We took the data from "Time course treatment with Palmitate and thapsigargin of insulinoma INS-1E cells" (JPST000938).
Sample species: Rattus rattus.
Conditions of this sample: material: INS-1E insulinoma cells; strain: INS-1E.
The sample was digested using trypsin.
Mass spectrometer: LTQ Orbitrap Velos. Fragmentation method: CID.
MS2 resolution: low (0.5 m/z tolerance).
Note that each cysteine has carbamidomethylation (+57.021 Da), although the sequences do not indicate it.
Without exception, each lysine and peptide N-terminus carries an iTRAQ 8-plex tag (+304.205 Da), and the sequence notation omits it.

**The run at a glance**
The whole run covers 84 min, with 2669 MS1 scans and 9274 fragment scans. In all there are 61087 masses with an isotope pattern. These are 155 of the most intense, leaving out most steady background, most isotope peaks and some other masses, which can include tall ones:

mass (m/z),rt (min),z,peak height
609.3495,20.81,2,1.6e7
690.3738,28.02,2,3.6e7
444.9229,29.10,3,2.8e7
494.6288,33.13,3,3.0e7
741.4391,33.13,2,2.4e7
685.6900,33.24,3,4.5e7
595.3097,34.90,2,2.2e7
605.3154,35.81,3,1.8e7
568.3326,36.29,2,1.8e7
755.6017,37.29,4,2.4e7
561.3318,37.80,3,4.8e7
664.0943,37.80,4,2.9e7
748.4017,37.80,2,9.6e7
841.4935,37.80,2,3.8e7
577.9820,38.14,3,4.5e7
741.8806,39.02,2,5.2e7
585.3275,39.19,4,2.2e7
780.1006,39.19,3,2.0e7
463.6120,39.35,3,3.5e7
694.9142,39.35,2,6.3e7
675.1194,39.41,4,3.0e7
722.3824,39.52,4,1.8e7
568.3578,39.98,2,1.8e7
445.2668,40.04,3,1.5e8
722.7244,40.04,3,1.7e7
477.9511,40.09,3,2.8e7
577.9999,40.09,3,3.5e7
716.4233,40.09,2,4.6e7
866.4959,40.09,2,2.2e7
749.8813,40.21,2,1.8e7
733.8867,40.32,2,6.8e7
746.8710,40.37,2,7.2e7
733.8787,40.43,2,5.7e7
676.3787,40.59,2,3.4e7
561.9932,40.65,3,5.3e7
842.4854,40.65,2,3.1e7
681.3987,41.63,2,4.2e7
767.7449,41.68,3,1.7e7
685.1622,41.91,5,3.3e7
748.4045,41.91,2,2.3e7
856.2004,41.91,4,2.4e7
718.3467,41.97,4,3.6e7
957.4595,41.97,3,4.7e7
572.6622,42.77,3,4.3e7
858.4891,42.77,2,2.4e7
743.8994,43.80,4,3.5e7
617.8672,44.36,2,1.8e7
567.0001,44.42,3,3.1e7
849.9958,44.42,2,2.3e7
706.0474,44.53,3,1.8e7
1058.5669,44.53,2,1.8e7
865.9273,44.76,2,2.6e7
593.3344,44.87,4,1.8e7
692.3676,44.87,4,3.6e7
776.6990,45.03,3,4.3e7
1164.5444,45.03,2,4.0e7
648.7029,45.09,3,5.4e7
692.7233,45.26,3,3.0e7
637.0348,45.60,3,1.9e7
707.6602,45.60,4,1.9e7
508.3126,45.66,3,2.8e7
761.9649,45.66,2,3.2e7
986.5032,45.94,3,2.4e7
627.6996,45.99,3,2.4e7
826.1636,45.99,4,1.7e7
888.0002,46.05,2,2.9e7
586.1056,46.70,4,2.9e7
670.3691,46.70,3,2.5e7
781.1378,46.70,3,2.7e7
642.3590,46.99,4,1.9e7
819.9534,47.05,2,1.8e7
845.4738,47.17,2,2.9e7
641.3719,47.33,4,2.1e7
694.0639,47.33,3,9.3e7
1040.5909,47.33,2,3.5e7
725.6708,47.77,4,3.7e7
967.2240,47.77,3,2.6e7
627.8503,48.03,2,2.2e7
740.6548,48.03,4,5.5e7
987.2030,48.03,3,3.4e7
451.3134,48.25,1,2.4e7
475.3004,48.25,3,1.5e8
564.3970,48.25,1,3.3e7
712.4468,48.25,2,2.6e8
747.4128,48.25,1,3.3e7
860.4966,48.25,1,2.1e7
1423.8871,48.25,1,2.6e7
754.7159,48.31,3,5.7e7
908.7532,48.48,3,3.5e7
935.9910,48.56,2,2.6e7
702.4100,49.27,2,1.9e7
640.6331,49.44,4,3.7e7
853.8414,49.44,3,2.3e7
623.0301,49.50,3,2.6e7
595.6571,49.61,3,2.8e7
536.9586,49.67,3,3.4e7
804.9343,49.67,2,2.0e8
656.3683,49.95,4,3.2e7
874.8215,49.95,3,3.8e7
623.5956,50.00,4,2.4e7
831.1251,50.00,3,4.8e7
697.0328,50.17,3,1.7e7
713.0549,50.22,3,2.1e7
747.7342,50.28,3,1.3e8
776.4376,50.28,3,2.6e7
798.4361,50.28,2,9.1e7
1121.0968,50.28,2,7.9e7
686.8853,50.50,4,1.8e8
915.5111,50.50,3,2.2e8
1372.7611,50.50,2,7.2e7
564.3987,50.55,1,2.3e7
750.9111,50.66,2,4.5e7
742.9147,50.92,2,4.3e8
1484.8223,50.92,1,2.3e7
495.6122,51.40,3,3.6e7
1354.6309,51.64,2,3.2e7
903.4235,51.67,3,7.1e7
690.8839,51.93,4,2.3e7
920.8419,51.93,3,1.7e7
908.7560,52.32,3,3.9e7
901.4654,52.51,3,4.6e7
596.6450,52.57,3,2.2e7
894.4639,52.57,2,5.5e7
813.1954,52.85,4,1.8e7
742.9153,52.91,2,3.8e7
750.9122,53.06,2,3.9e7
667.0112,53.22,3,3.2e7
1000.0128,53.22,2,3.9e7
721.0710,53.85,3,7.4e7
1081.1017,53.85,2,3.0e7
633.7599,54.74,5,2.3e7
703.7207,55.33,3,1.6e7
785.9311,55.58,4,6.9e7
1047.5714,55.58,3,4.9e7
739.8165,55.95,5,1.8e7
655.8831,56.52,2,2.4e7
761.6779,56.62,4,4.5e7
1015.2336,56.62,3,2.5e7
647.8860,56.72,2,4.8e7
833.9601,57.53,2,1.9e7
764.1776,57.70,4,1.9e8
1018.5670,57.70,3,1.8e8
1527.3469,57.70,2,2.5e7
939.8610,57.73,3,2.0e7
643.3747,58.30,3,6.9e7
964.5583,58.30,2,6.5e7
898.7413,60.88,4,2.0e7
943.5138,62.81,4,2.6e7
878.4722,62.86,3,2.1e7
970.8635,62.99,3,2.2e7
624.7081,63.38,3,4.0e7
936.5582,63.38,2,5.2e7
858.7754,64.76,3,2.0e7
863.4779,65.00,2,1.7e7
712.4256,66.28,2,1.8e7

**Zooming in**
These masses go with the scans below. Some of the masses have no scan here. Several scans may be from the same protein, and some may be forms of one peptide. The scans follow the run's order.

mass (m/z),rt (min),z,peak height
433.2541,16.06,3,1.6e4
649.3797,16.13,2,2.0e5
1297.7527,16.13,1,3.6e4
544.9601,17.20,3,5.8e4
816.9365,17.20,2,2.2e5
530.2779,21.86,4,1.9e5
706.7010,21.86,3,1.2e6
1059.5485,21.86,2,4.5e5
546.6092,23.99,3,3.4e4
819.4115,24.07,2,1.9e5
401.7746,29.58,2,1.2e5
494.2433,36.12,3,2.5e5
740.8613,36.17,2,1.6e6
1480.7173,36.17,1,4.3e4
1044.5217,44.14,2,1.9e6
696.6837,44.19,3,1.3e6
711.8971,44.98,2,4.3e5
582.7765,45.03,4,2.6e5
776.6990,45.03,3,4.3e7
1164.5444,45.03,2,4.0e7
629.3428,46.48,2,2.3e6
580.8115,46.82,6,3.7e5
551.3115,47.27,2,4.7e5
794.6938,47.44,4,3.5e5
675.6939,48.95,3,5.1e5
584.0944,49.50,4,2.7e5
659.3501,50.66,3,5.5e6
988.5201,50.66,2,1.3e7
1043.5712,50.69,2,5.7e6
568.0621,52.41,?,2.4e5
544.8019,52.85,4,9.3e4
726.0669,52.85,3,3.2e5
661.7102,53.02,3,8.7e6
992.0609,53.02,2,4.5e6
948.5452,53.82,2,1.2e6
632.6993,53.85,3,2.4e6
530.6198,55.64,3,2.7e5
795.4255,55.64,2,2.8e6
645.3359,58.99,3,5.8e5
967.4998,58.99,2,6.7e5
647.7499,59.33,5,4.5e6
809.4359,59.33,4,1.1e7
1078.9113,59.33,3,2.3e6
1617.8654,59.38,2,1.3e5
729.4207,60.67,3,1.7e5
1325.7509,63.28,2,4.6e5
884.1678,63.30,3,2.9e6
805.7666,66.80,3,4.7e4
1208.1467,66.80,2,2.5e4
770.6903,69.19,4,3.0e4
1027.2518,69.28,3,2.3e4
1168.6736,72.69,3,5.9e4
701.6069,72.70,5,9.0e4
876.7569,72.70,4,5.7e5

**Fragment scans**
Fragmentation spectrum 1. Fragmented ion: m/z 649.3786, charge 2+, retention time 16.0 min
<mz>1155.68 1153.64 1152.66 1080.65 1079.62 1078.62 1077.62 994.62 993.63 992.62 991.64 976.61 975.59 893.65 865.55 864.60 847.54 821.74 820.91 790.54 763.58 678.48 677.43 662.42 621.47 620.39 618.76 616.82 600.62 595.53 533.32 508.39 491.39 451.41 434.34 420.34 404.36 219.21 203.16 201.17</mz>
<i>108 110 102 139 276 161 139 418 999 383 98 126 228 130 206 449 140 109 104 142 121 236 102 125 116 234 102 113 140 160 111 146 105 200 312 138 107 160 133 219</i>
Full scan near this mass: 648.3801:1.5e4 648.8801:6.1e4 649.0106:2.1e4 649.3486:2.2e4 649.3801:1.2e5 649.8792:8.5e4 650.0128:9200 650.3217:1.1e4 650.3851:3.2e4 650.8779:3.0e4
Proposed sequence: EGEGLGK (confidence 99%)
Source protein: Cap-specific mRNA (nucleoside-2'-O-)-methyltransferase 1 (Cmtr1, Q5U2Z5, Rattus norvegicus)
Labelled peaks:
* 404.36 = y5(2+)
* 434.34 = b1
* 451.41 = y1
* 491.39 = b2
* 508.39 = y2
* 620.39 = b3
* 621.47 = y3
* 677.43 = b4
* 678.48 = y4
* 790.54 = b5
* 847.54 = b6
* 864.60 = y6
* 865.55 = y6 M+1

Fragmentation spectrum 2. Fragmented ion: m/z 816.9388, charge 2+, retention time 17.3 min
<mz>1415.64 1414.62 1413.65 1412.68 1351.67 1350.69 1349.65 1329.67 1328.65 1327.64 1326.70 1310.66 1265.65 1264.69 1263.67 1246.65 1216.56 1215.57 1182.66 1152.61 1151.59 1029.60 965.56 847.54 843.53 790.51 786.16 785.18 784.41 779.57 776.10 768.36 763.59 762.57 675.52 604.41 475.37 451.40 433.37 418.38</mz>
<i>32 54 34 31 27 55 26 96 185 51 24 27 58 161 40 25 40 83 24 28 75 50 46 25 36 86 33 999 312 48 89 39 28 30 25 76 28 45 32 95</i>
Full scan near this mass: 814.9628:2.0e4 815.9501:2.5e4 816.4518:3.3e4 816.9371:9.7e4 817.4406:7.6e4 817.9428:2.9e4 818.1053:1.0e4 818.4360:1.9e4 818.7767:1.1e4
Proposed sequence: LGEGEGSM(ox)TK (confidence 90%)
Source protein: Sorting nexin-5 (Snx5, B1H267, Rattus norvegicus)
Labelled peaks:
* 418.38 = b1
* 433.37 = y1-H2O
* 451.40 = y1
* 475.37 = b2
* 604.41 = b3
* 762.57 = a5
* 790.51 = b5
* 843.53 = y5
* 847.54 = b6
* 1029.60 = y7
* 1182.66 = b9
* 1215.57 = y9
* 1216.56 = y9 M+1

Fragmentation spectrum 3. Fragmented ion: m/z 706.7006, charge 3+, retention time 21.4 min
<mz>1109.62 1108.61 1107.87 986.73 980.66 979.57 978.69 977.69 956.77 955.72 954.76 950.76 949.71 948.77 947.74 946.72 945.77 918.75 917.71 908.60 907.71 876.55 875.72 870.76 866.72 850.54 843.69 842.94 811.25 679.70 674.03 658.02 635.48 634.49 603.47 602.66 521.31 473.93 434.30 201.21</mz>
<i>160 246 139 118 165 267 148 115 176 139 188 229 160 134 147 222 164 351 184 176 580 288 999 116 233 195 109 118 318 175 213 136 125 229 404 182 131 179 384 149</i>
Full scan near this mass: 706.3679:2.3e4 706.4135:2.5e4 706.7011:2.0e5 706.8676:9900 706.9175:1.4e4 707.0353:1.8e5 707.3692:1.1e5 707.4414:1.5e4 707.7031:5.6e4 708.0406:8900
Proposed sequence: ESLSEEEAQKM(ox)GR (confidence 99%)
Source protein: Arsenite-resistance protein 2 (Srrt, A0A8I6AM26, Rattus norvegicus)
Labelled peaks:
* 434.30 = b1
* 521.31 = b2
* 634.49 = b3
* 635.48 = b3 M+1
* 842.94 = y12(2+)
* 850.54 = b5
* 870.76 = b10(2+)
* 979.57 = b6
* 980.66 = b6 M+1
* 1108.61 = b7
* 1109.62 = b7 M+1

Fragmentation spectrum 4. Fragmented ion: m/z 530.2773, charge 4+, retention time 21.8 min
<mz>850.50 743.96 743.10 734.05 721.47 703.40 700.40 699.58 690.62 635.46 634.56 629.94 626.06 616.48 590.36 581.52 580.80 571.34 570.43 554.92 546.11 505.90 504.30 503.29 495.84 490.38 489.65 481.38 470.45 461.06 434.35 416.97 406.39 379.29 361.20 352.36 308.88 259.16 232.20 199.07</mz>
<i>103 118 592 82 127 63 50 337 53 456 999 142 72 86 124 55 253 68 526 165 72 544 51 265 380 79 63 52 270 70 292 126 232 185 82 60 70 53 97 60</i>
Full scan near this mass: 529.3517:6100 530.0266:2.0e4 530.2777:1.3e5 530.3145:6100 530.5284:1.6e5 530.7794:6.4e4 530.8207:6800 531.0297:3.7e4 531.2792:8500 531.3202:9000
Proposed sequence: ESLSEEEAQKM(ox)GR (confidence 99%)
Source protein: Arsenite-resistance protein 2 (Srrt, A0A8I6AM26, Rattus norvegicus)
Labelled peaks:
* 232.20 = y2
* 361.20 = y3-H2O
* 379.29 = y3
* 406.39 = a1 or y4(2+)
* 434.35 = b1
* 470.45 = y5(2+)
* 481.38 = b6-H2O(2+)
* 490.38 = b6(2+)
* 495.84 = y10(3+)
* 503.29 = b2-H2O
* 504.30 = b2-H2O M+1
* 505.90 = y6(2+)
* 554.92 = b7(2+)
* 570.43 = y7(2+)
* 581.52 = b8-H2O(2+)
* 590.36 = b8(2+)
* 616.48 = b3-H2O
* 626.06 = y8-H2O(2+)
* 634.56 = b3 or y8(2+)
* 699.58 = y9(2+)
* 703.40 = b4-H2O
* 721.47 = b4
* 734.05 = y10-H2O(2+)
* 743.10 = y10(2+)
* 850.50 = b5

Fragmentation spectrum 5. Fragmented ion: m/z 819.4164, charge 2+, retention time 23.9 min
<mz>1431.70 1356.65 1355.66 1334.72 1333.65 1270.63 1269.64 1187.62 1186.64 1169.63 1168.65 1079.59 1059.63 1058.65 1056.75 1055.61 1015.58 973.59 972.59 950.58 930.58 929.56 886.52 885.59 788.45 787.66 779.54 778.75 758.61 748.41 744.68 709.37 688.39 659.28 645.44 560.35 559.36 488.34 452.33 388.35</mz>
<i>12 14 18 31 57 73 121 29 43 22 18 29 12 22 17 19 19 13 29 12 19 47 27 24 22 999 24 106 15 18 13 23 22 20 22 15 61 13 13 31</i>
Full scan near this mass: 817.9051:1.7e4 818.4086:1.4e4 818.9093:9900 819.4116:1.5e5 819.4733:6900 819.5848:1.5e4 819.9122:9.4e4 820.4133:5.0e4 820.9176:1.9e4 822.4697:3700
Proposed sequence: M(ox)QELQEAQNAR (confidence 90%)
Source protein: Tight junction protein 2 (Tjp2, A0ABK0LFN1, Rattus norvegicus)
Labelled peaks:
* 452.33 = b1
* 488.34 = y4
* 559.36 = y5
* 560.35 = y5 M+1
* 688.39 = y6
* 709.37 = b3
* 929.56 = y8
* 930.58 = y8 M+1
* 950.58 = b5
* 1058.65 = y9
* 1059.63 = y9 M+1
* 1079.59 = b6
* 1168.65 = y10-H2O
* 1169.63 = y10-NH3
* 1186.64 = y10
* 1187.62 = y10 M+1

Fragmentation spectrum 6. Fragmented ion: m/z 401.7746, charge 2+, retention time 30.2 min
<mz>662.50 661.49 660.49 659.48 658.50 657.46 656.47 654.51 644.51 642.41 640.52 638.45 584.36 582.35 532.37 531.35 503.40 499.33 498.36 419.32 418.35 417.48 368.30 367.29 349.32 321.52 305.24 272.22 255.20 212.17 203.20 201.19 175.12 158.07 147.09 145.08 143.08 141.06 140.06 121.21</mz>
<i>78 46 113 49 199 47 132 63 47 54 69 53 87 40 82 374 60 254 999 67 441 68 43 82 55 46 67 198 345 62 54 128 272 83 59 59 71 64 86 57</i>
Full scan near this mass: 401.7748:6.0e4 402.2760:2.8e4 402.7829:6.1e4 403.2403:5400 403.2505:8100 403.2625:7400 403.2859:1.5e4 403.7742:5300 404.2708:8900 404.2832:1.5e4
Proposed sequence: unknown

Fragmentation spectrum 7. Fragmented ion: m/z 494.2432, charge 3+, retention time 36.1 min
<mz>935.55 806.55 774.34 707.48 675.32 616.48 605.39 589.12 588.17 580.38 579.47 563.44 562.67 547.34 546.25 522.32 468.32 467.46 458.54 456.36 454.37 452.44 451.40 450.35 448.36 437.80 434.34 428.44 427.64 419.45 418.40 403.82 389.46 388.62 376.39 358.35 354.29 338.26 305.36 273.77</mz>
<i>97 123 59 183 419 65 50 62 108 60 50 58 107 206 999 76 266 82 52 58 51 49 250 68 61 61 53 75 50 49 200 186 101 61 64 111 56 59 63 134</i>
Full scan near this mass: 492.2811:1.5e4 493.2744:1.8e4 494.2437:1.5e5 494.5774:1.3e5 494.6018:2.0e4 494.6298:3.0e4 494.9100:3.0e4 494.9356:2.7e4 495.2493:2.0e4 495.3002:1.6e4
Proposed sequence: LECVEPNCR (confidence 99%)
Source protein: Large ribosomal subunit protein eL42 (Rpl36a, P83883, Rattus norvegicus)
Labelled peaks:
* 273.77 = y4(2+)
* 338.26 = y5(2+)
* 403.82 = b4(2+)
* 418.40 = b1
* 419.45 = b1 M+1
* 546.25 = y4
* 675.32 = y5
* 707.48 = b3
* 774.34 = y6
* 806.55 = b4
* 935.55 = b5

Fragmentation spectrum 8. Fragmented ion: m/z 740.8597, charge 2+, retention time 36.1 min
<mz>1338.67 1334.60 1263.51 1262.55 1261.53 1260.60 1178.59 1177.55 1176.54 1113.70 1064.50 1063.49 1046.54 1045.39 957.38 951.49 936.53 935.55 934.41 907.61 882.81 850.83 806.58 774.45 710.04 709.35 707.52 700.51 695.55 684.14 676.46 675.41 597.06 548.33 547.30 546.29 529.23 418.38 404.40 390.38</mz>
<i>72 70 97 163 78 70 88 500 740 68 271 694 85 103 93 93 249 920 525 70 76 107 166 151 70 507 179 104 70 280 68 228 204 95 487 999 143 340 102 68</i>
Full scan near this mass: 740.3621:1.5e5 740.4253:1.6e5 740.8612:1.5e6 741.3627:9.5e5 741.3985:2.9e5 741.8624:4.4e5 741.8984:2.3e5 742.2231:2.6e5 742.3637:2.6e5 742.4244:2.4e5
Same neutral mass as scan 7, at another charge and at about the same time. Shared peaks include that scan's b1, b3, b4, b5, y4, y5 and y6.
Proposed sequence: LECVEPNCR (confidence 99%)
Source protein: Large ribosomal subunit protein eL42 (Rpl36a, P83883, Rattus norvegicus)
Labelled peaks:
* 390.38 = a1
* 418.38 = b1
* 529.23 = y4-NH3 or b2-H2O
* 546.29 = y4
* 547.30 = y4 M+1
* 675.41 = y5
* 676.46 = y5 M+1
* 707.52 = b3
* 774.45 = y6
* 806.58 = b4
* 907.61 = a5
* 934.41 = y7
* 935.55 = b5
* 936.53 = b5 M+1
* 1045.39 = y8-H2O
* 1046.54 = y8-H2O M+1
* 1063.49 = y8
* 1064.50 = y8 M+1

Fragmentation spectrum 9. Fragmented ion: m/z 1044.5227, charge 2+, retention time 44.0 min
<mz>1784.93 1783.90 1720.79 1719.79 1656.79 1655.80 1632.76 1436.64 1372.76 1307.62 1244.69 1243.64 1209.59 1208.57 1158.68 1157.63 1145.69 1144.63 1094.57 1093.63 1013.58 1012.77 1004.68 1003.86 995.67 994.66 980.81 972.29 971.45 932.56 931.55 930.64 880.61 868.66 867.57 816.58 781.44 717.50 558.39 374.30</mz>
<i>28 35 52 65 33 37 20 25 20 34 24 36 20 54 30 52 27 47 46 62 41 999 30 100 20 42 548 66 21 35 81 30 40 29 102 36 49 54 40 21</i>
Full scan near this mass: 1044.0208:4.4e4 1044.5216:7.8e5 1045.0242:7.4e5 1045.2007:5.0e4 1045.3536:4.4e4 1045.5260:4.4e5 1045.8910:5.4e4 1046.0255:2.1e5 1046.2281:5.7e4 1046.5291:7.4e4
Proposed sequence: SM(ox)LEVNYPM(ox)ENGIVR (confidence 90%)
Source protein: Actin-related protein 2 (Actr2, Q5M7U6, Rattus norvegicus)
Labelled peaks:
* 558.39 = y5
* 781.44 = b4
* 816.58 = y7-H2O
* 880.61 = b5
* 931.55 = y8
* 932.56 = y8 M+1
* 994.66 = b6
* 995.67 = b6 M+1
* 1157.63 = b7
* 1158.68 = b7 M+1
* 1208.57 = y10
* 1209.59 = y10 M+1
* 1307.62 = y11
* 1436.64 = y12

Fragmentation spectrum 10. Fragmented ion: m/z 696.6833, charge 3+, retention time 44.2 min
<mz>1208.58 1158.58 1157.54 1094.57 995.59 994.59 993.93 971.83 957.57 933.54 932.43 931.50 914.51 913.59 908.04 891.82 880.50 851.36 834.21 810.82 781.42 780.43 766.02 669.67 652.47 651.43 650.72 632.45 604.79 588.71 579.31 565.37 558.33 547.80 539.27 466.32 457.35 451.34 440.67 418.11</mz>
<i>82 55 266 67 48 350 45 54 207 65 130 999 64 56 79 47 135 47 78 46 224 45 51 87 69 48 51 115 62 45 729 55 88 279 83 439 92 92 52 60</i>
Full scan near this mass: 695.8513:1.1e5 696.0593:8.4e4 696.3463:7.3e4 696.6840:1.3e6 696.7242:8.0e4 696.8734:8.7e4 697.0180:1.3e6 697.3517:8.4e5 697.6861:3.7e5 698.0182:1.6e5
The same neutral mass as scan 9, in a different charge state and at about the same time. Recurring here: that scan's b4, b5, b6, b7, y5, y8 and y10.
Proposed sequence: SM(ox)LEVNYPM(ox)ENGIVR (confidence 99%)
Source protein: Actin-related protein 2 (Actr2, Q5M7U6, Rattus norvegicus)
Labelled peaks:
* 457.35 = y8-H2O(2+)
* 466.32 = y8(2+)
* 539.27 = b2
* 547.80 = y9(2+)
* 558.33 = y5
* 579.31 = b7(2+)
* 604.79 = y10(2+)
* 652.47 = b3
* 766.02 = b10(2+)
* 781.42 = b4
* 851.36 = b12(2+)
* 880.50 = b5
* 908.04 = b13(2+)
* 931.50 = y8
* 932.43 = y8 M+1
* 957.57 = b14(2+)
* 994.59 = b6
* 995.59 = b6 M+1
* 1094.57 = y9
* 1157.54 = b7
* 1158.58 = b7 M+1
* 1208.58 = y10

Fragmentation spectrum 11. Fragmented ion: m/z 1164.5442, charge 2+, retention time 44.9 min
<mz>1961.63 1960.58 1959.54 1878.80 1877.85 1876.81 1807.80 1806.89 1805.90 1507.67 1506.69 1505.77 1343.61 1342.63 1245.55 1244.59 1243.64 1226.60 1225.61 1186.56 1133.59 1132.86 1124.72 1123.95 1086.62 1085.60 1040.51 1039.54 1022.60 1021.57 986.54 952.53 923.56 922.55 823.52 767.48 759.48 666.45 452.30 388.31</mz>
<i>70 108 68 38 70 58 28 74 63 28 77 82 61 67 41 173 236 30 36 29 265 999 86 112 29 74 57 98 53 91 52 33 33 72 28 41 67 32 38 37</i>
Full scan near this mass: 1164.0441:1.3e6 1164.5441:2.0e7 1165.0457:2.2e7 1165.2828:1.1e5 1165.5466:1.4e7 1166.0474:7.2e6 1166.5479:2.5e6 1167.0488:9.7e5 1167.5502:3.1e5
Proposed sequence: M(ox)AGNEYVGFSNATFQSER (confidence 99%)
Source protein: Glutaminase kidney isoform, mitochondrial (Gls, P13264, Rattus norvegicus)
Labelled peaks:
* 452.30 = b1
* 767.48 = y6
* 823.52 = b5
* 952.53 = y8
* 986.54 = b6
* 1021.57 = y9-H2O
* 1039.54 = y9
* 1040.51 = y9 M+1
* 1085.60 = b7
* 1086.62 = b7 M+1
* 1186.56 = y10
* 1225.61 = y11-H2O
* 1243.64 = y11
* 1244.59 = y11 M+1
* 1342.63 = y12
* 1343.61 = y12 M+1
* 1505.77 = y13
* 1506.69 = y13 M+1
* 1805.90 = y16
* 1806.89 = y16 M+1
* 1876.81 = y17
* 1877.85 = y17 M+1

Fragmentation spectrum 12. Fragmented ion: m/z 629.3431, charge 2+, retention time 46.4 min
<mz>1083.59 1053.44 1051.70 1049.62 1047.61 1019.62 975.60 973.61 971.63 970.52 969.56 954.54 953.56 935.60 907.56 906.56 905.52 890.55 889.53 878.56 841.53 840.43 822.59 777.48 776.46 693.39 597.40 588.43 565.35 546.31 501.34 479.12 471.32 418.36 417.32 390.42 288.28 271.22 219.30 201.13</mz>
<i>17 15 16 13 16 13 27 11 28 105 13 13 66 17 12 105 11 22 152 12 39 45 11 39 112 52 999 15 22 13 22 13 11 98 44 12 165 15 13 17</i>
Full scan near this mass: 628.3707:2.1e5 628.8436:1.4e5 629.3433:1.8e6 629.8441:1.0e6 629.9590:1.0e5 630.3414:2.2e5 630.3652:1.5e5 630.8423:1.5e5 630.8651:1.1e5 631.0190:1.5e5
Proposed sequence: LM(ox)FEELR (confidence 99%)
Source protein: RNA-splicing ligase RtcB homolog (Rtcb, Q6AYT3, Rattus norvegicus)
Labelled peaks:
* 288.28 = y2
* 417.32 = y3
* 418.36 = b1
* 565.35 = b2
* 693.39 = y5
* 840.43 = y6
* 953.56 = b5-NH3
* 954.54 = b5-NH3 M+1
* 970.52 = b5
* 971.63 = b5 M+1
* 1083.59 = b6

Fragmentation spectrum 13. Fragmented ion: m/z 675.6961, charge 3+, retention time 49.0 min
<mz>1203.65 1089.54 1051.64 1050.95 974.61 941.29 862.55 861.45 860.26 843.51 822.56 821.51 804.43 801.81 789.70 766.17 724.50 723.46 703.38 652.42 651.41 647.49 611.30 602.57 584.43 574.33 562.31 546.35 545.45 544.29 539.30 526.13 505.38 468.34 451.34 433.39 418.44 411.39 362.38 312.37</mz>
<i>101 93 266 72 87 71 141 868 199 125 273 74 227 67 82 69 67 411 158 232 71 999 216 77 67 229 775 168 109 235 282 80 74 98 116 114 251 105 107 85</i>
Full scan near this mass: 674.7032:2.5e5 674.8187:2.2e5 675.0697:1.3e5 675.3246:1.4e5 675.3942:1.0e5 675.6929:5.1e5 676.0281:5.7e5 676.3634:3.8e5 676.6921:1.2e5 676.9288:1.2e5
Proposed sequence: YAIAVNDLGTEYVHR (confidence 99%)
Source protein: Glutaminase kidney isoform, mitochondrial (Gls, P13264, Rattus norvegicus)
Labelled peaks:
* 362.38 = b4(2+)
* 411.39 = y3
* 468.34 = b1
* 539.30 = b2
* 574.33 = y4
* 611.30 = b9(2+)
* 652.42 = b3
* 703.38 = y5
* 723.46 = b4
* 724.50 = b4 M+1
* 804.43 = y6
* 822.56 = b5
* 861.45 = y7
* 862.55 = y7 M+1
* 974.61 = y8
* 1051.64 = b7
* 1089.54 = y9
* 1203.65 = y10

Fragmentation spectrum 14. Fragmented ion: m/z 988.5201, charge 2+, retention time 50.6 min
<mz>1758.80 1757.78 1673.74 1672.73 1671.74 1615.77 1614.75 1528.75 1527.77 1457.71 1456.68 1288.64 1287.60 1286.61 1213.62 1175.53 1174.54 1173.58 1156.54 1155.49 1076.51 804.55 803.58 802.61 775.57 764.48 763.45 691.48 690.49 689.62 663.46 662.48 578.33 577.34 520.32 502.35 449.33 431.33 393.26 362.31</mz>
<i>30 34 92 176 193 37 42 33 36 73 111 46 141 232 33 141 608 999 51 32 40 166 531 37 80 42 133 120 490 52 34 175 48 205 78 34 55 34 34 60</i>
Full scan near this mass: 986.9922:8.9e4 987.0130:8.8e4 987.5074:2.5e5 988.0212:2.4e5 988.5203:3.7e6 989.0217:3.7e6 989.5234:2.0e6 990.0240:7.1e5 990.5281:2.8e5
Proposed sequence: GSAGLLPSPELQEW(diox)R (confidence 80%); alternatively another sequence or form (confidence 20%)
Source protein: 55 kDa erythrocyte membrane protein (Mpp1, Q6F6B2, Rattus norvegicus), if the peptide is right
Labelled peaks:
* 362.31 = b1
* 393.26 = y2
* 431.33 = b2-H2O
* 449.33 = b2
* 502.35 = b3-H2O
* 520.32 = b3
* 577.34 = b4
* 662.48 = a5
* 690.49 = b5
* 691.48 = b5 M+1
* 763.45 = y5
* 775.57 = a6
* 803.58 = b6
* 804.55 = b6 M+1
* 1076.51 = y8
* 1155.49 = y9-H2O
* 1156.54 = y9-NH3
* 1173.58 = y9
* 1174.54 = y9 M+1
* 1213.62 = b10
* 1286.61 = y10
* 1287.60 = y10 M+1
* 1456.68 = y12
* 1457.71 = y12 M+1
* 1527.77 = y13
* 1528.75 = y13 M+1
* 1614.75 = y14
* 1615.77 = y14 M+1

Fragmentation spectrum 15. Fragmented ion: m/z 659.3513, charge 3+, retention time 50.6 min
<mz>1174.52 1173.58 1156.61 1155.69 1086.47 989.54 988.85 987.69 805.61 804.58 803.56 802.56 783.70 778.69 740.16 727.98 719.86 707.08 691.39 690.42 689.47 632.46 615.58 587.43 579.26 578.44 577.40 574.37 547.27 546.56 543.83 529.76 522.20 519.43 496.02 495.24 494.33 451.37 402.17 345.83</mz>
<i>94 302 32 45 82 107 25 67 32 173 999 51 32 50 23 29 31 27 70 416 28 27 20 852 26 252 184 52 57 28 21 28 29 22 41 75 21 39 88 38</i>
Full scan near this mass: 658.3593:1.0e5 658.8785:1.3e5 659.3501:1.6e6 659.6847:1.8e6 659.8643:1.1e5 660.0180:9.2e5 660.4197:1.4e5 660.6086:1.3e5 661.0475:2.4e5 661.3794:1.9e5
Proposed sequence: GSAGLLPSPELQEW(diox)R (confidence 40%); alternatively another sequence or form (confidence 60%)
Source protein: 55 kDa erythrocyte membrane protein (Mpp1, Q6F6B2, Rattus norvegicus), if the peptide is right
Labelled peaks:
* 402.17 = b6(2+)
* 494.33 = b8(2+)
* 495.24 = y7(2+)
* 522.20 = y3
* 529.76 = y8-H2O(2+)
* 577.40 = b4
* 578.44 = y9-H2O(2+)
* 587.43 = y9(2+)
* 690.42 = b5
* 727.98 = b12(2+)
* 803.56 = b6
* 804.58 = b6 M+1
* 987.69 = b8
* 988.85 = b8 M+1
* 989.54 = y7
* 1173.58 = y9
* 1174.52 = y9 M+1

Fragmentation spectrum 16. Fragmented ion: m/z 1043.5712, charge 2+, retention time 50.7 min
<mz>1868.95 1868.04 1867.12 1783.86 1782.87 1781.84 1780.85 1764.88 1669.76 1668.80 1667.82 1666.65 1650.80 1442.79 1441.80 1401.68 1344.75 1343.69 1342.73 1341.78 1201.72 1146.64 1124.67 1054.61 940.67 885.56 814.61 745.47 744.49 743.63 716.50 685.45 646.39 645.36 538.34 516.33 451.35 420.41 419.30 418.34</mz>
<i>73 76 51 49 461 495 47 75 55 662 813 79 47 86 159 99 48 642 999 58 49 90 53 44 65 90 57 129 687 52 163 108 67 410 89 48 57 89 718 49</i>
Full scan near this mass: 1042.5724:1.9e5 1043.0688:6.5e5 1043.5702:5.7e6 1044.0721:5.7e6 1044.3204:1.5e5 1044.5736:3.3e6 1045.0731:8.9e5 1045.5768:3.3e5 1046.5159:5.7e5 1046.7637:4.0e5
Proposed sequence: NPEVPVNFAEFSK (confidence 99%)
Source protein: High mobility group box 3 like 1 (Hmgb3, A0A0G2JVF5, Rattus norvegicus)
Labelled peaks:
* 419.30 = b1
* 420.41 = b1 M+1
* 451.35 = y1
* 516.33 = b2
* 538.34 = y2
* 645.36 = b3
* 646.39 = b3 M+1
* 685.45 = y3
* 716.50 = a4
* 744.49 = b4
* 745.47 = b4 M+1
* 814.61 = y4
* 885.56 = y5
* 940.67 = b6
* 1054.61 = b7
* 1146.64 = y7
* 1201.72 = b8
* 1342.73 = y9
* 1343.69 = y9 M+1
* 1401.68 = b10
* 1441.80 = y10
* 1442.79 = y10 M+1
* 1650.80 = y12-NH3
* 1667.82 = y12
* 1668.80 = y12 M+1

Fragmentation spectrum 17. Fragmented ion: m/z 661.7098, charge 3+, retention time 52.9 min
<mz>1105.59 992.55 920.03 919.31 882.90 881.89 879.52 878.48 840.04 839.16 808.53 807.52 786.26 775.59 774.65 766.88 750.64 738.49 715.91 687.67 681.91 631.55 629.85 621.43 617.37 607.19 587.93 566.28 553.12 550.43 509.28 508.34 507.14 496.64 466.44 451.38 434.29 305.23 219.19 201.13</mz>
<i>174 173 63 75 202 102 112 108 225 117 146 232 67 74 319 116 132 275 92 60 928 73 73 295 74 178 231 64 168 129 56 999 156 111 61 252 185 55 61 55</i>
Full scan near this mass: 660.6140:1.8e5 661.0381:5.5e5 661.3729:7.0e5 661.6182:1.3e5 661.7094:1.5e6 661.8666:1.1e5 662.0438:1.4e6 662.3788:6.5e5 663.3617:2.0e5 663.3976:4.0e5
Proposed sequence: SSSPSEILQELGK (confidence 99%)
Source protein: Glutaminase kidney isoform, mitochondrial (Gls, P13264, Rattus norvegicus)
Labelled peaks:
* 434.29 = y1-NH3
* 451.38 = y1
* 496.64 = y6(2+) or b7(2+)
* 508.34 = y2
* 509.28 = y2 M+1
* 553.12 = y7(2+)
* 566.28 = b3
* 621.43 = y3
* 681.91 = b10(2+)
* 738.49 = b11(2+)
* 750.64 = y4
* 766.88 = b12(2+)
* 878.48 = y5
* 879.52 = b6
* 992.55 = b7
* 1105.59 = b8

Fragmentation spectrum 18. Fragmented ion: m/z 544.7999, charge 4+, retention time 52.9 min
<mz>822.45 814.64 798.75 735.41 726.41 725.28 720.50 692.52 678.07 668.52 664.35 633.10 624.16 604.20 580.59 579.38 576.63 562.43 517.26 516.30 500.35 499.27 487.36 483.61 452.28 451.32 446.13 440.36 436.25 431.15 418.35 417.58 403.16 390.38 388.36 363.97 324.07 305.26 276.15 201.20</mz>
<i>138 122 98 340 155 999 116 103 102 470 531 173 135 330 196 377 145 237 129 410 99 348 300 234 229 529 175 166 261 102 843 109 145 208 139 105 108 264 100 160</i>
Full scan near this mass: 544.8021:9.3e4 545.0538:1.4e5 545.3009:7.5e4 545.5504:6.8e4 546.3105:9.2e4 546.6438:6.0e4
Proposed sequence: IDIEKFSADLTCR (confidence 99%)
Source protein: SPT6 homolog, histone chaperone and transcription elongation factor (Supt6h, F1LR36, Rattus norvegicus)
Labelled peaks:
* 390.38 = a1
* 418.35 = b1
* 436.25 = y3
* 664.35 = y5
* 678.07 = b6(2+)
* 735.41 = y6
* 814.64 = b9(2+)
* 822.45 = y7 or y11(2+)

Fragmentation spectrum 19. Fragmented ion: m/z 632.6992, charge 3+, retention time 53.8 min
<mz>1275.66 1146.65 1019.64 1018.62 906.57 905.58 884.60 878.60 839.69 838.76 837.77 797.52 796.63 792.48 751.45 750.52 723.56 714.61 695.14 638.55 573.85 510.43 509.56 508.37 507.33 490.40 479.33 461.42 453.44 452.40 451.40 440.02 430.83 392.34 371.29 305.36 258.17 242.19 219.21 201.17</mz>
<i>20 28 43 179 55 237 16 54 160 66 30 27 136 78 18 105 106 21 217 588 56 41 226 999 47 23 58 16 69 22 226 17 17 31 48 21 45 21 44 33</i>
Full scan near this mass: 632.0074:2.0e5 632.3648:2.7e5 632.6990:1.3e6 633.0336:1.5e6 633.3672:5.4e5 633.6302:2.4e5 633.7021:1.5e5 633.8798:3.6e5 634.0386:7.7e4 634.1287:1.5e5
Against scan 17, the neutral mass is about 87.03 Da lighter. Recurring here: scan 17's y1, y2, y4 and y5. Shifted by that mass, divided by the ion's charge: scan 17's b3 to 479.33 (b2 here), b6 to 792.48 (b5 here), b7 to 905.58 (b6 here), b8 to 1018.62 (b7 here), b10(2+) to 638.55 (b9(2+) here).
Proposed sequence: SSPSEILQELGK (confidence 99%)
Source protein: Glutaminase kidney isoform, mitochondrial (Gls, P13264, Rattus norvegicus)
Labelled peaks:
* 392.34 = b1
* 451.40 = y1
* 452.40 = y1 M+1
* 453.44 = b6(2+)
* 479.33 = b2
* 490.40 = y2-H2O
* 508.37 = y2
* 509.56 = y2 M+1
* 573.85 = b8(2+)
* 638.55 = b9(2+)
* 695.14 = b10(2+)
* 714.61 = b11-H2O(2+)
* 723.56 = b11(2+)
* 750.52 = y4
* 751.45 = y4 M+1
* 792.48 = b5
* 878.60 = y5
* 905.58 = b6
* 906.57 = b6 M+1
* 1018.62 = b7
* 1019.64 = b7 M+1
* 1146.65 = b8
* 1275.66 = b9

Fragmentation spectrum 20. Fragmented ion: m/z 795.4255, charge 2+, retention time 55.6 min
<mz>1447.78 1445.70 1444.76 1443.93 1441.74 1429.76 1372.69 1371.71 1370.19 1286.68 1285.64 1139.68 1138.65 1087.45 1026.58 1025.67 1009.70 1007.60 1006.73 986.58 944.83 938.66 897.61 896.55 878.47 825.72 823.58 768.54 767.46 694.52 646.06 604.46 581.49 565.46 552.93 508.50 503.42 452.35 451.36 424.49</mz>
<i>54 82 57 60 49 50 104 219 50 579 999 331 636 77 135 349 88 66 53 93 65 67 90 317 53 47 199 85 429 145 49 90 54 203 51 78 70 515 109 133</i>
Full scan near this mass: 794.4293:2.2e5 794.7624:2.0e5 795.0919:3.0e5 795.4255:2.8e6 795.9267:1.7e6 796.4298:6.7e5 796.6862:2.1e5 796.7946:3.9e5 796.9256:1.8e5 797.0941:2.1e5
Proposed sequence: FLEEYTSQLR (confidence 99%)
Source protein: WASH complex subunit 4 (Washc4, A0ABK0LHS6, Rattus norvegicus)
Labelled peaks:
* 424.49 = a1
* 452.35 = b1
* 503.42 = y4
* 565.46 = b2
* 604.46 = y5
* 694.52 = b3
* 767.46 = y6
* 768.54 = y6 M+1
* 823.58 = b4
* 878.47 = y7-H2O
* 896.55 = y7
* 897.61 = y7 M+1
* 986.58 = b5
* 1007.60 = y8-H2O
* 1025.67 = y8
* 1026.58 = y8 M+1
* 1138.65 = y9
* 1139.68 = y9 M+1

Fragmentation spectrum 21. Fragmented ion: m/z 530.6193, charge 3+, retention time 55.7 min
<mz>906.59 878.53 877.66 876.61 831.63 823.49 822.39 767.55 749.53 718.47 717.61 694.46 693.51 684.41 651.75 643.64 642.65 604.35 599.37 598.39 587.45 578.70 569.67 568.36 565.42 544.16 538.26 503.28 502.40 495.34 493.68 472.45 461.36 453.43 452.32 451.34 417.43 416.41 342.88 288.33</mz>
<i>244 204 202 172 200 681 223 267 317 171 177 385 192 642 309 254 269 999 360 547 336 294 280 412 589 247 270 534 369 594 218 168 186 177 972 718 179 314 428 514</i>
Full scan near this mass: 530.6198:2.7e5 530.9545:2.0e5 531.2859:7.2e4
The same neutral mass as scan 20, at another charge and at about the same time. Recurring here: scan 20's b1, b2, b3, b4, y4, y5 and y6.
Proposed sequence: FLEEYTSQLR (confidence 99%)
Source protein: WASH complex subunit 4 (Washc4, A0ABK0LHS6, Rattus norvegicus)
Labelled peaks:
* 288.33 = y2
* 416.41 = y3
* 452.32 = b1
* 453.43 = b1 M+1
* 493.68 = b5(2+)
* 503.28 = y4
* 565.42 = b2
* 569.67 = y9(2+)
* 604.35 = y5
* 651.75 = b8(2+)
* 694.46 = b3
* 767.55 = y6
* 823.49 = b4
* 878.53 = y7-H2O

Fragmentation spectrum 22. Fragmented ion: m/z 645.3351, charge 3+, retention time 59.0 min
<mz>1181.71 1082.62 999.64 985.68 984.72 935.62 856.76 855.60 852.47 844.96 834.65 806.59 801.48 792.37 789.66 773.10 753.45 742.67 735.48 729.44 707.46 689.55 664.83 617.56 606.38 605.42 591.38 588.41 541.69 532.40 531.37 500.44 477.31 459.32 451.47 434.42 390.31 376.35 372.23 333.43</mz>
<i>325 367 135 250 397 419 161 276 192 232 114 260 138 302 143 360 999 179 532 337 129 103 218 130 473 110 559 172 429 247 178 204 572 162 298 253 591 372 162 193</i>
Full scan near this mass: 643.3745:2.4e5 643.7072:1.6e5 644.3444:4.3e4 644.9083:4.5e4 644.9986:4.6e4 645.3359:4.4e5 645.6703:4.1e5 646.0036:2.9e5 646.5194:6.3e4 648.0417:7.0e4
Proposed sequence: APFSVEFVFESGSAR (confidence 99%)
Source protein: Mannosyl-oligosaccharide glucosidase (Mogs, O88941, Rattus norvegicus)
Labelled peaks:
* 333.43 = y3
* 372.23 = y4-H2O
* 376.35 = b1
* 390.31 = y4
* 459.32 = y5-H2O
* 477.31 = y5
* 500.44 = y9(2+)
* 541.69 = b7(2+)
* 588.41 = y6-H2O
* 591.38 = b8(2+)
* 605.42 = y11-H2O(2+)
* 606.38 = y6
* 664.83 = b9(2+)
* 689.55 = b4-H2O
* 707.46 = b4
* 729.44 = b10(2+)
* 753.45 = y7
* 773.10 = b11(2+)
* 801.48 = b12(2+)
* 806.59 = b5
* 844.96 = b13(2+)
* 852.47 = y8
* 935.62 = b6
* 999.64 = y9
* 1082.62 = b7
* 1181.71 = b8

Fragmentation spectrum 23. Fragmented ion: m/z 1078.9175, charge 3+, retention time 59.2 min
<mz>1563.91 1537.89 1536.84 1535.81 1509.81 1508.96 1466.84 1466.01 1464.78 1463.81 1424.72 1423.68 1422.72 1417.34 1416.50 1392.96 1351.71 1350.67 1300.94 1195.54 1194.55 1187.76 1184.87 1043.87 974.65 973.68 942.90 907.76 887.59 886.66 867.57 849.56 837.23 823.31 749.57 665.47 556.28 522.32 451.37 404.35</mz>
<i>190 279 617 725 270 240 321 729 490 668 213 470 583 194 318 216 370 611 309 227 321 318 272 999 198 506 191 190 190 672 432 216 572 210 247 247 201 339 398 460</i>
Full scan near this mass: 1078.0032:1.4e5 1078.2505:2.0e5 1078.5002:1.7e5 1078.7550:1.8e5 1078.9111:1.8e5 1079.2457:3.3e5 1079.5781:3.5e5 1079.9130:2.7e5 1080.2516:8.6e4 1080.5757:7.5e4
Proposed sequence: VFNTTPDDLDLHVIYDVSHNIAK (confidence 99%)
Source protein: RNA-splicing ligase RtcB homolog (Rtcb, Q6AYT3, Rattus norvegicus)
Labelled peaks:
* 404.35 = b1
* 451.37 = y1
* 522.32 = y2
* 665.47 = b3
* 749.57 = y4
* 837.23 = b12(2+)
* 849.56 = b5-H2O
* 867.57 = b5
* 886.66 = y5 or b13(2+)
* 942.90 = b14(2+)
* 973.68 = y6
* 974.65 = y6 M+1
* 1184.87 = y18(2+)
* 1187.76 = y8
* 1194.55 = b8
* 1195.54 = b8 M+1
* 1300.94 = b20(2+)
* 1350.67 = y9
* 1351.71 = y9 M+1
* 1392.96 = b22(2+)
* 1416.50 = y22(2+)
* 1422.72 = b10
* 1423.68 = b10 M+1
* 1463.81 = y10
* 1464.78 = y10 M+1
* 1535.81 = b11
* 1536.84 = b11 M+1

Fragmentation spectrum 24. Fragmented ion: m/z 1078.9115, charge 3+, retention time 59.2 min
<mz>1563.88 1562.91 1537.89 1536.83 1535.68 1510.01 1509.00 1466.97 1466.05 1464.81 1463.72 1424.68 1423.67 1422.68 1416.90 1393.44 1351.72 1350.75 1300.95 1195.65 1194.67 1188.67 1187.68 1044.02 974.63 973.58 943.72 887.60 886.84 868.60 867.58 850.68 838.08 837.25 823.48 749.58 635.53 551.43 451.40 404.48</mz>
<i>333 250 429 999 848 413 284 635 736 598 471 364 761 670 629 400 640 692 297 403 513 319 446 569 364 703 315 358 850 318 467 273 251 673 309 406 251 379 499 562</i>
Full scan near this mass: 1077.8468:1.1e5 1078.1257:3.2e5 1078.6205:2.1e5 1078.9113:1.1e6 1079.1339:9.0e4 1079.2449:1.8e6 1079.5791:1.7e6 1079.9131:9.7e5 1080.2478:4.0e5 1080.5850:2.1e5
The same precursor as scan 23 and at about the same time. Recurring here: that scan's b12(2+), b20(2+), y1, y4, y6, y8, y9 and y10.
Proposed sequence: VFNTTPDDLDLHVIYDVSHNIAK (confidence 99%)
Source protein: RNA-splicing ligase RtcB homolog (Rtcb, Q6AYT3, Rattus norvegicus)
Labelled peaks:
* 404.48 = b1
* 451.40 = y1
* 551.43 = b2
* 635.53 = y3
* 749.58 = y4
* 837.25 = b12(2+)
* 850.68 = y12(2+)
* 867.58 = b5
* 868.60 = b5 M+1
* 886.84 = b13(2+) or y5
* 973.58 = y6
* 974.63 = y6 M+1
* 1187.68 = y8
* 1188.67 = y8 M+1
* 1194.67 = b8
* 1195.65 = b8 M+1
* 1300.95 = b20(2+)
* 1350.75 = y9
* 1351.72 = y9 M+1
* 1422.68 = b10
* 1463.72 = y10
* 1535.68 = b11
* 1536.83 = b11 M+1
* 1562.91 = y11

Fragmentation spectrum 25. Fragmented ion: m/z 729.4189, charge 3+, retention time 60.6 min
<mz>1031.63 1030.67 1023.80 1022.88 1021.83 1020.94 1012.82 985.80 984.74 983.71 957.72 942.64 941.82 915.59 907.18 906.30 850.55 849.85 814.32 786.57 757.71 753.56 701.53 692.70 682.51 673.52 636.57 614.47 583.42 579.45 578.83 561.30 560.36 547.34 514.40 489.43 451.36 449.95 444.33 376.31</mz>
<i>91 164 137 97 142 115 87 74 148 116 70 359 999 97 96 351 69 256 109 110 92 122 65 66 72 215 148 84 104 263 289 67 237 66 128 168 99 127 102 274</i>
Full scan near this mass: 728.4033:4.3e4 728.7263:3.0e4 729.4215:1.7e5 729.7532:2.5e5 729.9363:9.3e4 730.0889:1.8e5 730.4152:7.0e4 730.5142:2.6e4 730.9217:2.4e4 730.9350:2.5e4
Proposed sequence: ALALLEDEEQAVRLGVR (confidence 99%)
Source protein: Extended synaptotagmin 2 (Esyt2, A0ABK0L8J3, Rattus norvegicus)
Labelled peaks:
* 376.31 = b1
* 444.33 = y4
* 449.95 = y8(2+)
* 489.43 = b2
* 514.40 = y9(2+)
* 560.36 = b3
* 561.30 = b3 M+1
* 578.83 = y10(2+)
* 583.42 = y5-NH3
* 636.57 = y11(2+)
* 673.52 = b4
* 682.51 = y6-NH3
* 753.56 = y7-NH3
* 757.71 = y13(2+)
* 786.57 = b5
* 814.32 = y14(2+)
* 849.85 = y15(2+)
* 906.30 = y16(2+)
* 915.59 = b6
* 1030.67 = b7
* 1031.63 = b7 M+1

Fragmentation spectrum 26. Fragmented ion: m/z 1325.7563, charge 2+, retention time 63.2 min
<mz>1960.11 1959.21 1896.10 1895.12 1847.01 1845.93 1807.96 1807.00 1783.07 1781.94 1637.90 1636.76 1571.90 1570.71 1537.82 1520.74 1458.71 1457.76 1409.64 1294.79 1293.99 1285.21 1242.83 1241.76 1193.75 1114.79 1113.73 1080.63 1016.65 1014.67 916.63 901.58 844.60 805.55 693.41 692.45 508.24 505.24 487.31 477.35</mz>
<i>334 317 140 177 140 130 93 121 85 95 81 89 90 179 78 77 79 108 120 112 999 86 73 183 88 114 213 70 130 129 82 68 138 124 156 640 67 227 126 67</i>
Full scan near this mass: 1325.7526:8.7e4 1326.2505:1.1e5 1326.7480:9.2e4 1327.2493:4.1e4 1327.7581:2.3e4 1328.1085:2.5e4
Proposed sequence: SIPLEGLVQSELM(ox)QLPSGK (confidence 90%)
Source protein: Phenylalanine--tRNA ligase alpha subunit (Farsa, Q505J8, Rattus norvegicus)
Labelled peaks:
* 477.35 = a2
* 487.31 = b2-H2O
* 505.24 = b2
* 508.24 = y2
* 692.45 = y4
* 693.41 = y4 M+1
* 805.55 = y5
* 844.60 = b5
* 901.58 = b6
* 916.63 = y6-NH3
* 1014.67 = b7
* 1080.63 = y7
* 1113.73 = b8
* 1114.79 = b8 M+1
* 1193.75 = y8
* 1241.76 = b9
* 1242.83 = b9 M+1
* 1409.64 = y10
* 1457.76 = b11
* 1458.71 = b11 M+1
* 1520.74 = y11-NH3
* 1537.82 = y11
* 1570.71 = b12
* 1571.90 = b12 M+1
* 1636.76 = y12
* 1637.90 = y12 M+1
* 1807.00 = y14
* 1807.96 = y14 M+1
* 1845.93 = b14
* 1847.01 = b14 M+1
* 1959.21 = b15
* 1960.11 = b15 M+1

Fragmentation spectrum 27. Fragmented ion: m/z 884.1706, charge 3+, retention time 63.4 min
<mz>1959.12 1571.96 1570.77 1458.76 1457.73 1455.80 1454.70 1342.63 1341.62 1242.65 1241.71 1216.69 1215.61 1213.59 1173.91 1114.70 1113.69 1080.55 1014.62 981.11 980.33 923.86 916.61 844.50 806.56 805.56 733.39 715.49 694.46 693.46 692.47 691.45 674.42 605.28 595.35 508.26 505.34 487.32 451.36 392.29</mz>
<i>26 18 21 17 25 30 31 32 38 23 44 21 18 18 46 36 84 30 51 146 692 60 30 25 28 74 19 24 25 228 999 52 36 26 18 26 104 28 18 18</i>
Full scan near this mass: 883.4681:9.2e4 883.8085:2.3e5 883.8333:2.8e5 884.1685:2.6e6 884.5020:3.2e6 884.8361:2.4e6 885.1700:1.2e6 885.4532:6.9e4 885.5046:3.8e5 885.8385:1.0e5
The same neutral mass as scan 26, at another charge and at about the same time. The peaks in common include that scan's b9, b11, b12, b15, y2, y4, y5 and y7.
Proposed sequence: SIPLEGLVQSELM(ox)QLPSGK (confidence 99%)
Source protein: Phenylalanine--tRNA ligase alpha subunit (Farsa, Q505J8, Rattus norvegicus)
Labelled peaks:
* 392.29 = b1
* 451.36 = y1
* 487.32 = b2-H2O
* 505.34 = b2
* 508.26 = y2
* 595.35 = y3
* 674.42 = y4-H2O
* 692.47 = y4
* 693.46 = y4 M+1
* 715.49 = b4
* 805.56 = y5
* 806.56 = y5 M+1
* 844.50 = b5
* 916.61 = y6-NH3
* 980.33 = b15(2+)
* 1014.62 = b7
* 1080.55 = y7
* 1113.69 = b8
* 1114.70 = b8 M+1
* 1241.71 = b9
* 1242.65 = b9 M+1
* 1457.73 = b11
* 1458.76 = b11 M+1
* 1570.77 = b12
* 1571.96 = b12 M+1
* 1959.12 = b15

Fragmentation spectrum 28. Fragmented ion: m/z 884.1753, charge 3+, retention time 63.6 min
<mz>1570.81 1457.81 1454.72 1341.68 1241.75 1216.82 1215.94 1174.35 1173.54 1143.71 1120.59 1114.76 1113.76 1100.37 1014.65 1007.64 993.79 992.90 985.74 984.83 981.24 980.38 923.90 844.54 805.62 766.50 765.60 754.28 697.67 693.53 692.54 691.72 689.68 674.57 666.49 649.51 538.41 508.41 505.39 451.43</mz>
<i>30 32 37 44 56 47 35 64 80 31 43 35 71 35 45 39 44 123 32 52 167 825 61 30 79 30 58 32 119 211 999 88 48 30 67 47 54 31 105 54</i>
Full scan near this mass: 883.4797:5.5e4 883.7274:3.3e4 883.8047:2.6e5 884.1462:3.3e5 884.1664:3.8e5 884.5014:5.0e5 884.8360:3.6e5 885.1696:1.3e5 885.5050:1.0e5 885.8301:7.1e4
Same neutral mass as scan 26, at another charge and at about the same time. The peaks in common include that scan's b5, b7, b8, b9, b11, y2, y4 and y5.
Proposed sequence: SIPLEGLVQSELM(ox)QLPSGK (confidence 90%)
Source protein: Phenylalanine--tRNA ligase alpha subunit (Farsa, Q505J8, Rattus norvegicus)
Labelled peaks:
* 451.43 = y1
* 505.39 = b2
* 508.41 = y2
* 674.57 = y4-H2O
* 692.54 = y4
* 693.53 = y4 M+1
* 697.67 = b4-H2O
* 805.62 = y5
* 844.54 = b5
* 980.38 = b15(2+)
* 1014.65 = b7
* 1113.76 = b8
* 1114.76 = b8 M+1
* 1241.75 = b9
* 1457.81 = b11

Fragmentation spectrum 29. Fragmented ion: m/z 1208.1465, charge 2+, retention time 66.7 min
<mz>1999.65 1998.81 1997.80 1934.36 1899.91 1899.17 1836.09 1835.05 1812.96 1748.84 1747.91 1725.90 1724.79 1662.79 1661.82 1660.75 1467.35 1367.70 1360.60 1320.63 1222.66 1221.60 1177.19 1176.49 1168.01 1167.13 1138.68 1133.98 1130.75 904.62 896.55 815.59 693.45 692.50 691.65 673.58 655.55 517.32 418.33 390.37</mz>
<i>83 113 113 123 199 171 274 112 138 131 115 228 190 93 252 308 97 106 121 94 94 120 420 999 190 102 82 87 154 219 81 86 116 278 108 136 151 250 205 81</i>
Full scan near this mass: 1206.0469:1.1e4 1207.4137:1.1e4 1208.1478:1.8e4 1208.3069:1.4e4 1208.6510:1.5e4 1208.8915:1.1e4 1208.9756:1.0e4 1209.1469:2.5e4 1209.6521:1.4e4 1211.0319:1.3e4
Proposed sequence: LVSSPQTIM(ox)ELFFQEVAR (confidence 90%)
Source protein: Nucleoporin 160 (Nup160, D3ZBL6, Rattus norvegicus)
Labelled peaks:
* 390.37 = a1
* 418.33 = b1
* 517.32 = b2
* 673.58 = b4-H2O
* 691.65 = b4
* 896.55 = y7
* 1130.75 = b8
* 1138.68 = y9
* 1724.79 = y14
* 1725.90 = y14 M+1
* 1899.17 = y16
* 1997.80 = y17
* 1998.81 = y17 M+1

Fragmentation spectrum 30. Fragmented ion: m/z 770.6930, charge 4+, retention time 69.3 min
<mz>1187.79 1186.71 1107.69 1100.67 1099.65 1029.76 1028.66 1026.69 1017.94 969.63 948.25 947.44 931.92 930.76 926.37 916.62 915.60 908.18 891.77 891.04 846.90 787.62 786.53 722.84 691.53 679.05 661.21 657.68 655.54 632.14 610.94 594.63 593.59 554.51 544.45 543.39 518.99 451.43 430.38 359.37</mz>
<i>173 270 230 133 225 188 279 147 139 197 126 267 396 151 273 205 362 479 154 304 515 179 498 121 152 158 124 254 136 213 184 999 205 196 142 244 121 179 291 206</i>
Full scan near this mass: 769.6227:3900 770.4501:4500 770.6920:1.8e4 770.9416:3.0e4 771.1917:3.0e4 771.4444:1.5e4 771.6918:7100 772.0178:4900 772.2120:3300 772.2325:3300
Proposed sequence: TTLASEEALQKISALENELAALR (confidence 99%)
Source protein: Mitochondrial fission regulator 1 (Mtfr1, G3V9A7, Rattus norvegicus)
Labelled peaks:
* 359.37 = y3
* 430.38 = y4
* 518.99 = b7(2+)
* 543.39 = y5
* 554.51 = b8(2+)
* 691.53 = b4
* 786.53 = y7
* 787.62 = y7 M+1
* 891.04 = b11(2+)
* 915.60 = y8
* 916.62 = y8 M+1
* 930.76 = y14(2+)
* 1026.69 = b14(2+)
* 1028.66 = y9
* 1029.76 = y9 M+1
* 1099.65 = y10
* 1100.67 = y10 M+1
* 1107.69 = b8
* 1186.71 = y11
* 1187.79 = y11 M+1

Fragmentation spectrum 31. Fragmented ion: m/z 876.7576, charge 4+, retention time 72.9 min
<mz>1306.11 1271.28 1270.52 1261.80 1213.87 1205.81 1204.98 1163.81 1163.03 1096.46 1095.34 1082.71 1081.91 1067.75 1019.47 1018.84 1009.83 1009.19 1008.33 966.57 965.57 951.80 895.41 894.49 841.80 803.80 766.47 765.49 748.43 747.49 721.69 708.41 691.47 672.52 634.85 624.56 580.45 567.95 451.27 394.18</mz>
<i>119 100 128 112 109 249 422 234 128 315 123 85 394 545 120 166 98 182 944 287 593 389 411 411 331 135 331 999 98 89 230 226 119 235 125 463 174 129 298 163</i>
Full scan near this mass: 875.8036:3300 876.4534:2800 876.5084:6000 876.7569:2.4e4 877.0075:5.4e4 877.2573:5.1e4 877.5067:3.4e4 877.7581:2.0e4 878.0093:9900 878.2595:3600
Proposed sequence: VKQGLLPSLEDLLFYTIAEGQEK (confidence 99%)
Source protein: Glutaminase kidney isoform, mitochondrial (Gls, P13264, Rattus norvegicus)
Labelled peaks:
* 451.27 = y1
* 567.95 = b5(2+)
* 580.45 = y2
* 624.56 = b6(2+)
* 691.47 = y3-NH3
* 708.41 = y3
* 747.49 = y4-H2O
* 748.43 = y4-NH3
* 765.49 = y4
* 766.47 = y4 M+1
* 894.49 = y5
* 895.41 = b11(2+)
* 951.80 = b12(2+)
* 965.57 = y6
* 966.57 = y6 M+1
* 1008.33 = b13(2+)
* 1081.91 = b14(2+)
* 1163.03 = b15(2+)
* 1213.87 = b16(2+)
* 1270.52 = b17(2+) or y20(2+)
* 1306.11 = b18(2+)

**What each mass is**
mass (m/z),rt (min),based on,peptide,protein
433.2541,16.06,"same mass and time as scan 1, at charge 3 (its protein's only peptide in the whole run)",EGEGLGK,Cmtr1 (rests on one peptide)
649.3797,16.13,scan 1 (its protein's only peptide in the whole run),EGEGLGK,Cmtr1 (rests on one peptide)
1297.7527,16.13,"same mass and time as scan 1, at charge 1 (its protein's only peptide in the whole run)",EGEGLGK,Cmtr1 (rests on one peptide)
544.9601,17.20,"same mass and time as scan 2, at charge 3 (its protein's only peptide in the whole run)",LGEGEGSM(ox)TK,Snx5 (rests on one peptide)
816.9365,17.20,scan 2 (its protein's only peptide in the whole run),LGEGEGSM(ox)TK,Snx5 (rests on one peptide)
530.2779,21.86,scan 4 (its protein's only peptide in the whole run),ESLSEEEAQKM(ox)GR,Srrt (rests on one peptide)
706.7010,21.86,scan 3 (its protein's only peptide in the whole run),ESLSEEEAQKM(ox)GR,Srrt (rests on one peptide)
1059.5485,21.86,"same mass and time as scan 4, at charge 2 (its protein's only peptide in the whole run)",ESLSEEEAQKM(ox)GR,Srrt (rests on one peptide)
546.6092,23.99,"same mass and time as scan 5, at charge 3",M(ox)QELQEAQNAR,Tjp2
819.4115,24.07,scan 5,M(ox)QELQEAQNAR,Tjp2
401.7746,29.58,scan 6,no label,-
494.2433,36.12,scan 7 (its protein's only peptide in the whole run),LECVEPNCR,Rpl36a (rests on one peptide)
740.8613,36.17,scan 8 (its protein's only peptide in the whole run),LECVEPNCR,Rpl36a (rests on one peptide)
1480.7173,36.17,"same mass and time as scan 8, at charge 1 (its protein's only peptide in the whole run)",LECVEPNCR,Rpl36a (rests on one peptide)
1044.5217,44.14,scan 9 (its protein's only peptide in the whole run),SM(ox)LEVNYPM(ox)ENGIVR,Actr2 (rests on one peptide)
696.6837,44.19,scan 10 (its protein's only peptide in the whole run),SM(ox)LEVNYPM(ox)ENGIVR,Actr2 (rests on one peptide)
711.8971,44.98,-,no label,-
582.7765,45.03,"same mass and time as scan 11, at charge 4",M(ox)AGNEYVGFSNATFQSER,Gls
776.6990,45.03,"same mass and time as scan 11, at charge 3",M(ox)AGNEYVGFSNATFQSER,Gls
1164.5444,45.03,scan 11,M(ox)AGNEYVGFSNATFQSER,Gls
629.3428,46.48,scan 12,LM(ox)FEELR,Rtcb
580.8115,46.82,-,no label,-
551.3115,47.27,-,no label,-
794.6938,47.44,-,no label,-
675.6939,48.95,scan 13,YAIAVNDLGTEYVHR,Gls
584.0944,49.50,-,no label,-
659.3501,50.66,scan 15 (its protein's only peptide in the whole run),GSAGLLPSPELQEW(diox)R (only a guess),"Mpp1, if the peptide is right (rests on one peptide)"
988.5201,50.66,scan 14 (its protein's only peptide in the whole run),GSAGLLPSPELQEW(diox)R (uncertain),"Mpp1, if the peptide is right (rests on one peptide)"
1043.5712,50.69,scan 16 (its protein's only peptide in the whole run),NPEVPVNFAEFSK,Hmgb3 (rests on one peptide)
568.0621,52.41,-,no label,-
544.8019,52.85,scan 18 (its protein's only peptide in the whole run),IDIEKFSADLTCR,Supt6h (rests on one peptide)
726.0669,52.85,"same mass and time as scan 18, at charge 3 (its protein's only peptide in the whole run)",IDIEKFSADLTCR,Supt6h (rests on one peptide)
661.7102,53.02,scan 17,SSSPSEILQELGK,Gls
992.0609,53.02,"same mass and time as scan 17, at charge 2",SSSPSEILQELGK,Gls
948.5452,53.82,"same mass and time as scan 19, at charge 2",SSPSEILQELGK,Gls
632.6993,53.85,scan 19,SSPSEILQELGK,Gls
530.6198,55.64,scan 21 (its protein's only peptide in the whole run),FLEEYTSQLR,Washc4 (rests on one peptide)
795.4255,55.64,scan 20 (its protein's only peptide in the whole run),FLEEYTSQLR,Washc4 (rests on one peptide)
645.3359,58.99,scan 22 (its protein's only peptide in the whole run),APFSVEFVFESGSAR,Mogs (rests on one peptide)
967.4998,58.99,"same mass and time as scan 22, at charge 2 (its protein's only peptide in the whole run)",APFSVEFVFESGSAR,Mogs (rests on one peptide)
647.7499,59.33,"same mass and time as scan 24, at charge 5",VFNTTPDDLDLHVIYDVSHNIAK,Rtcb
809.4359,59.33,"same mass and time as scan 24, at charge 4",VFNTTPDDLDLHVIYDVSHNIAK,Rtcb
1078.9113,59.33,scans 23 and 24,VFNTTPDDLDLHVIYDVSHNIAK,Rtcb
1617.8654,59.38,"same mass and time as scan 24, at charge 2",VFNTTPDDLDLHVIYDVSHNIAK,Rtcb
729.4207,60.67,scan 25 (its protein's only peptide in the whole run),ALALLEDEEQAVRLGVR,Esyt2 (rests on one peptide)
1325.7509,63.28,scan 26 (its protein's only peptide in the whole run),SIPLEGLVQSELM(ox)QLPSGK,Farsa (rests on one peptide)
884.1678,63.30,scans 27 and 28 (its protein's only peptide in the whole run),SIPLEGLVQSELM(ox)QLPSGK,Farsa (rests on one peptide)
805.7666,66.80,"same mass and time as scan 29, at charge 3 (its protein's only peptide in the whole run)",LVSSPQTIM(ox)ELFFQEVAR,Nup160 (rests on one peptide)
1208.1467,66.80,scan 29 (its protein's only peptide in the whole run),LVSSPQTIM(ox)ELFFQEVAR,Nup160 (rests on one peptide)
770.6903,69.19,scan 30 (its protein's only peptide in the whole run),TTLASEEALQKISALENELAALR,Mtfr1 (rests on one peptide)
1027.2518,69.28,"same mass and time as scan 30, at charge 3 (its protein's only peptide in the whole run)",TTLASEEALQKISALENELAALR,Mtfr1 (rests on one peptide)
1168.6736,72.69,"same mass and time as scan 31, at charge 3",VKQGLLPSLEDLLFYTIAEGQEK,Gls
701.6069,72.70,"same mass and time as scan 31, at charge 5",VKQGLLPSLEDLLFYTIAEGQEK,Gls
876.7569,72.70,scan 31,VKQGLLPSLEDLLFYTIAEGQEK,Gls

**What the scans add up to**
- Scans 11, 13, 17, 19 and 31: 5 peptides of Glutaminase kidney isoform, mitochondrial (Gls, P13264, Rattus norvegicus). These scans cover residues 73-85, 136-158, 298-312 and 370-387 of its 674 residues.
- Scans 12, 23 and 24: 2 peptides of RNA-splicing ligase RtcB homolog (Rtcb, Q6AYT3, Rattus norvegicus). These scans cover residues 45-51 and 335-357 of its 505 residues.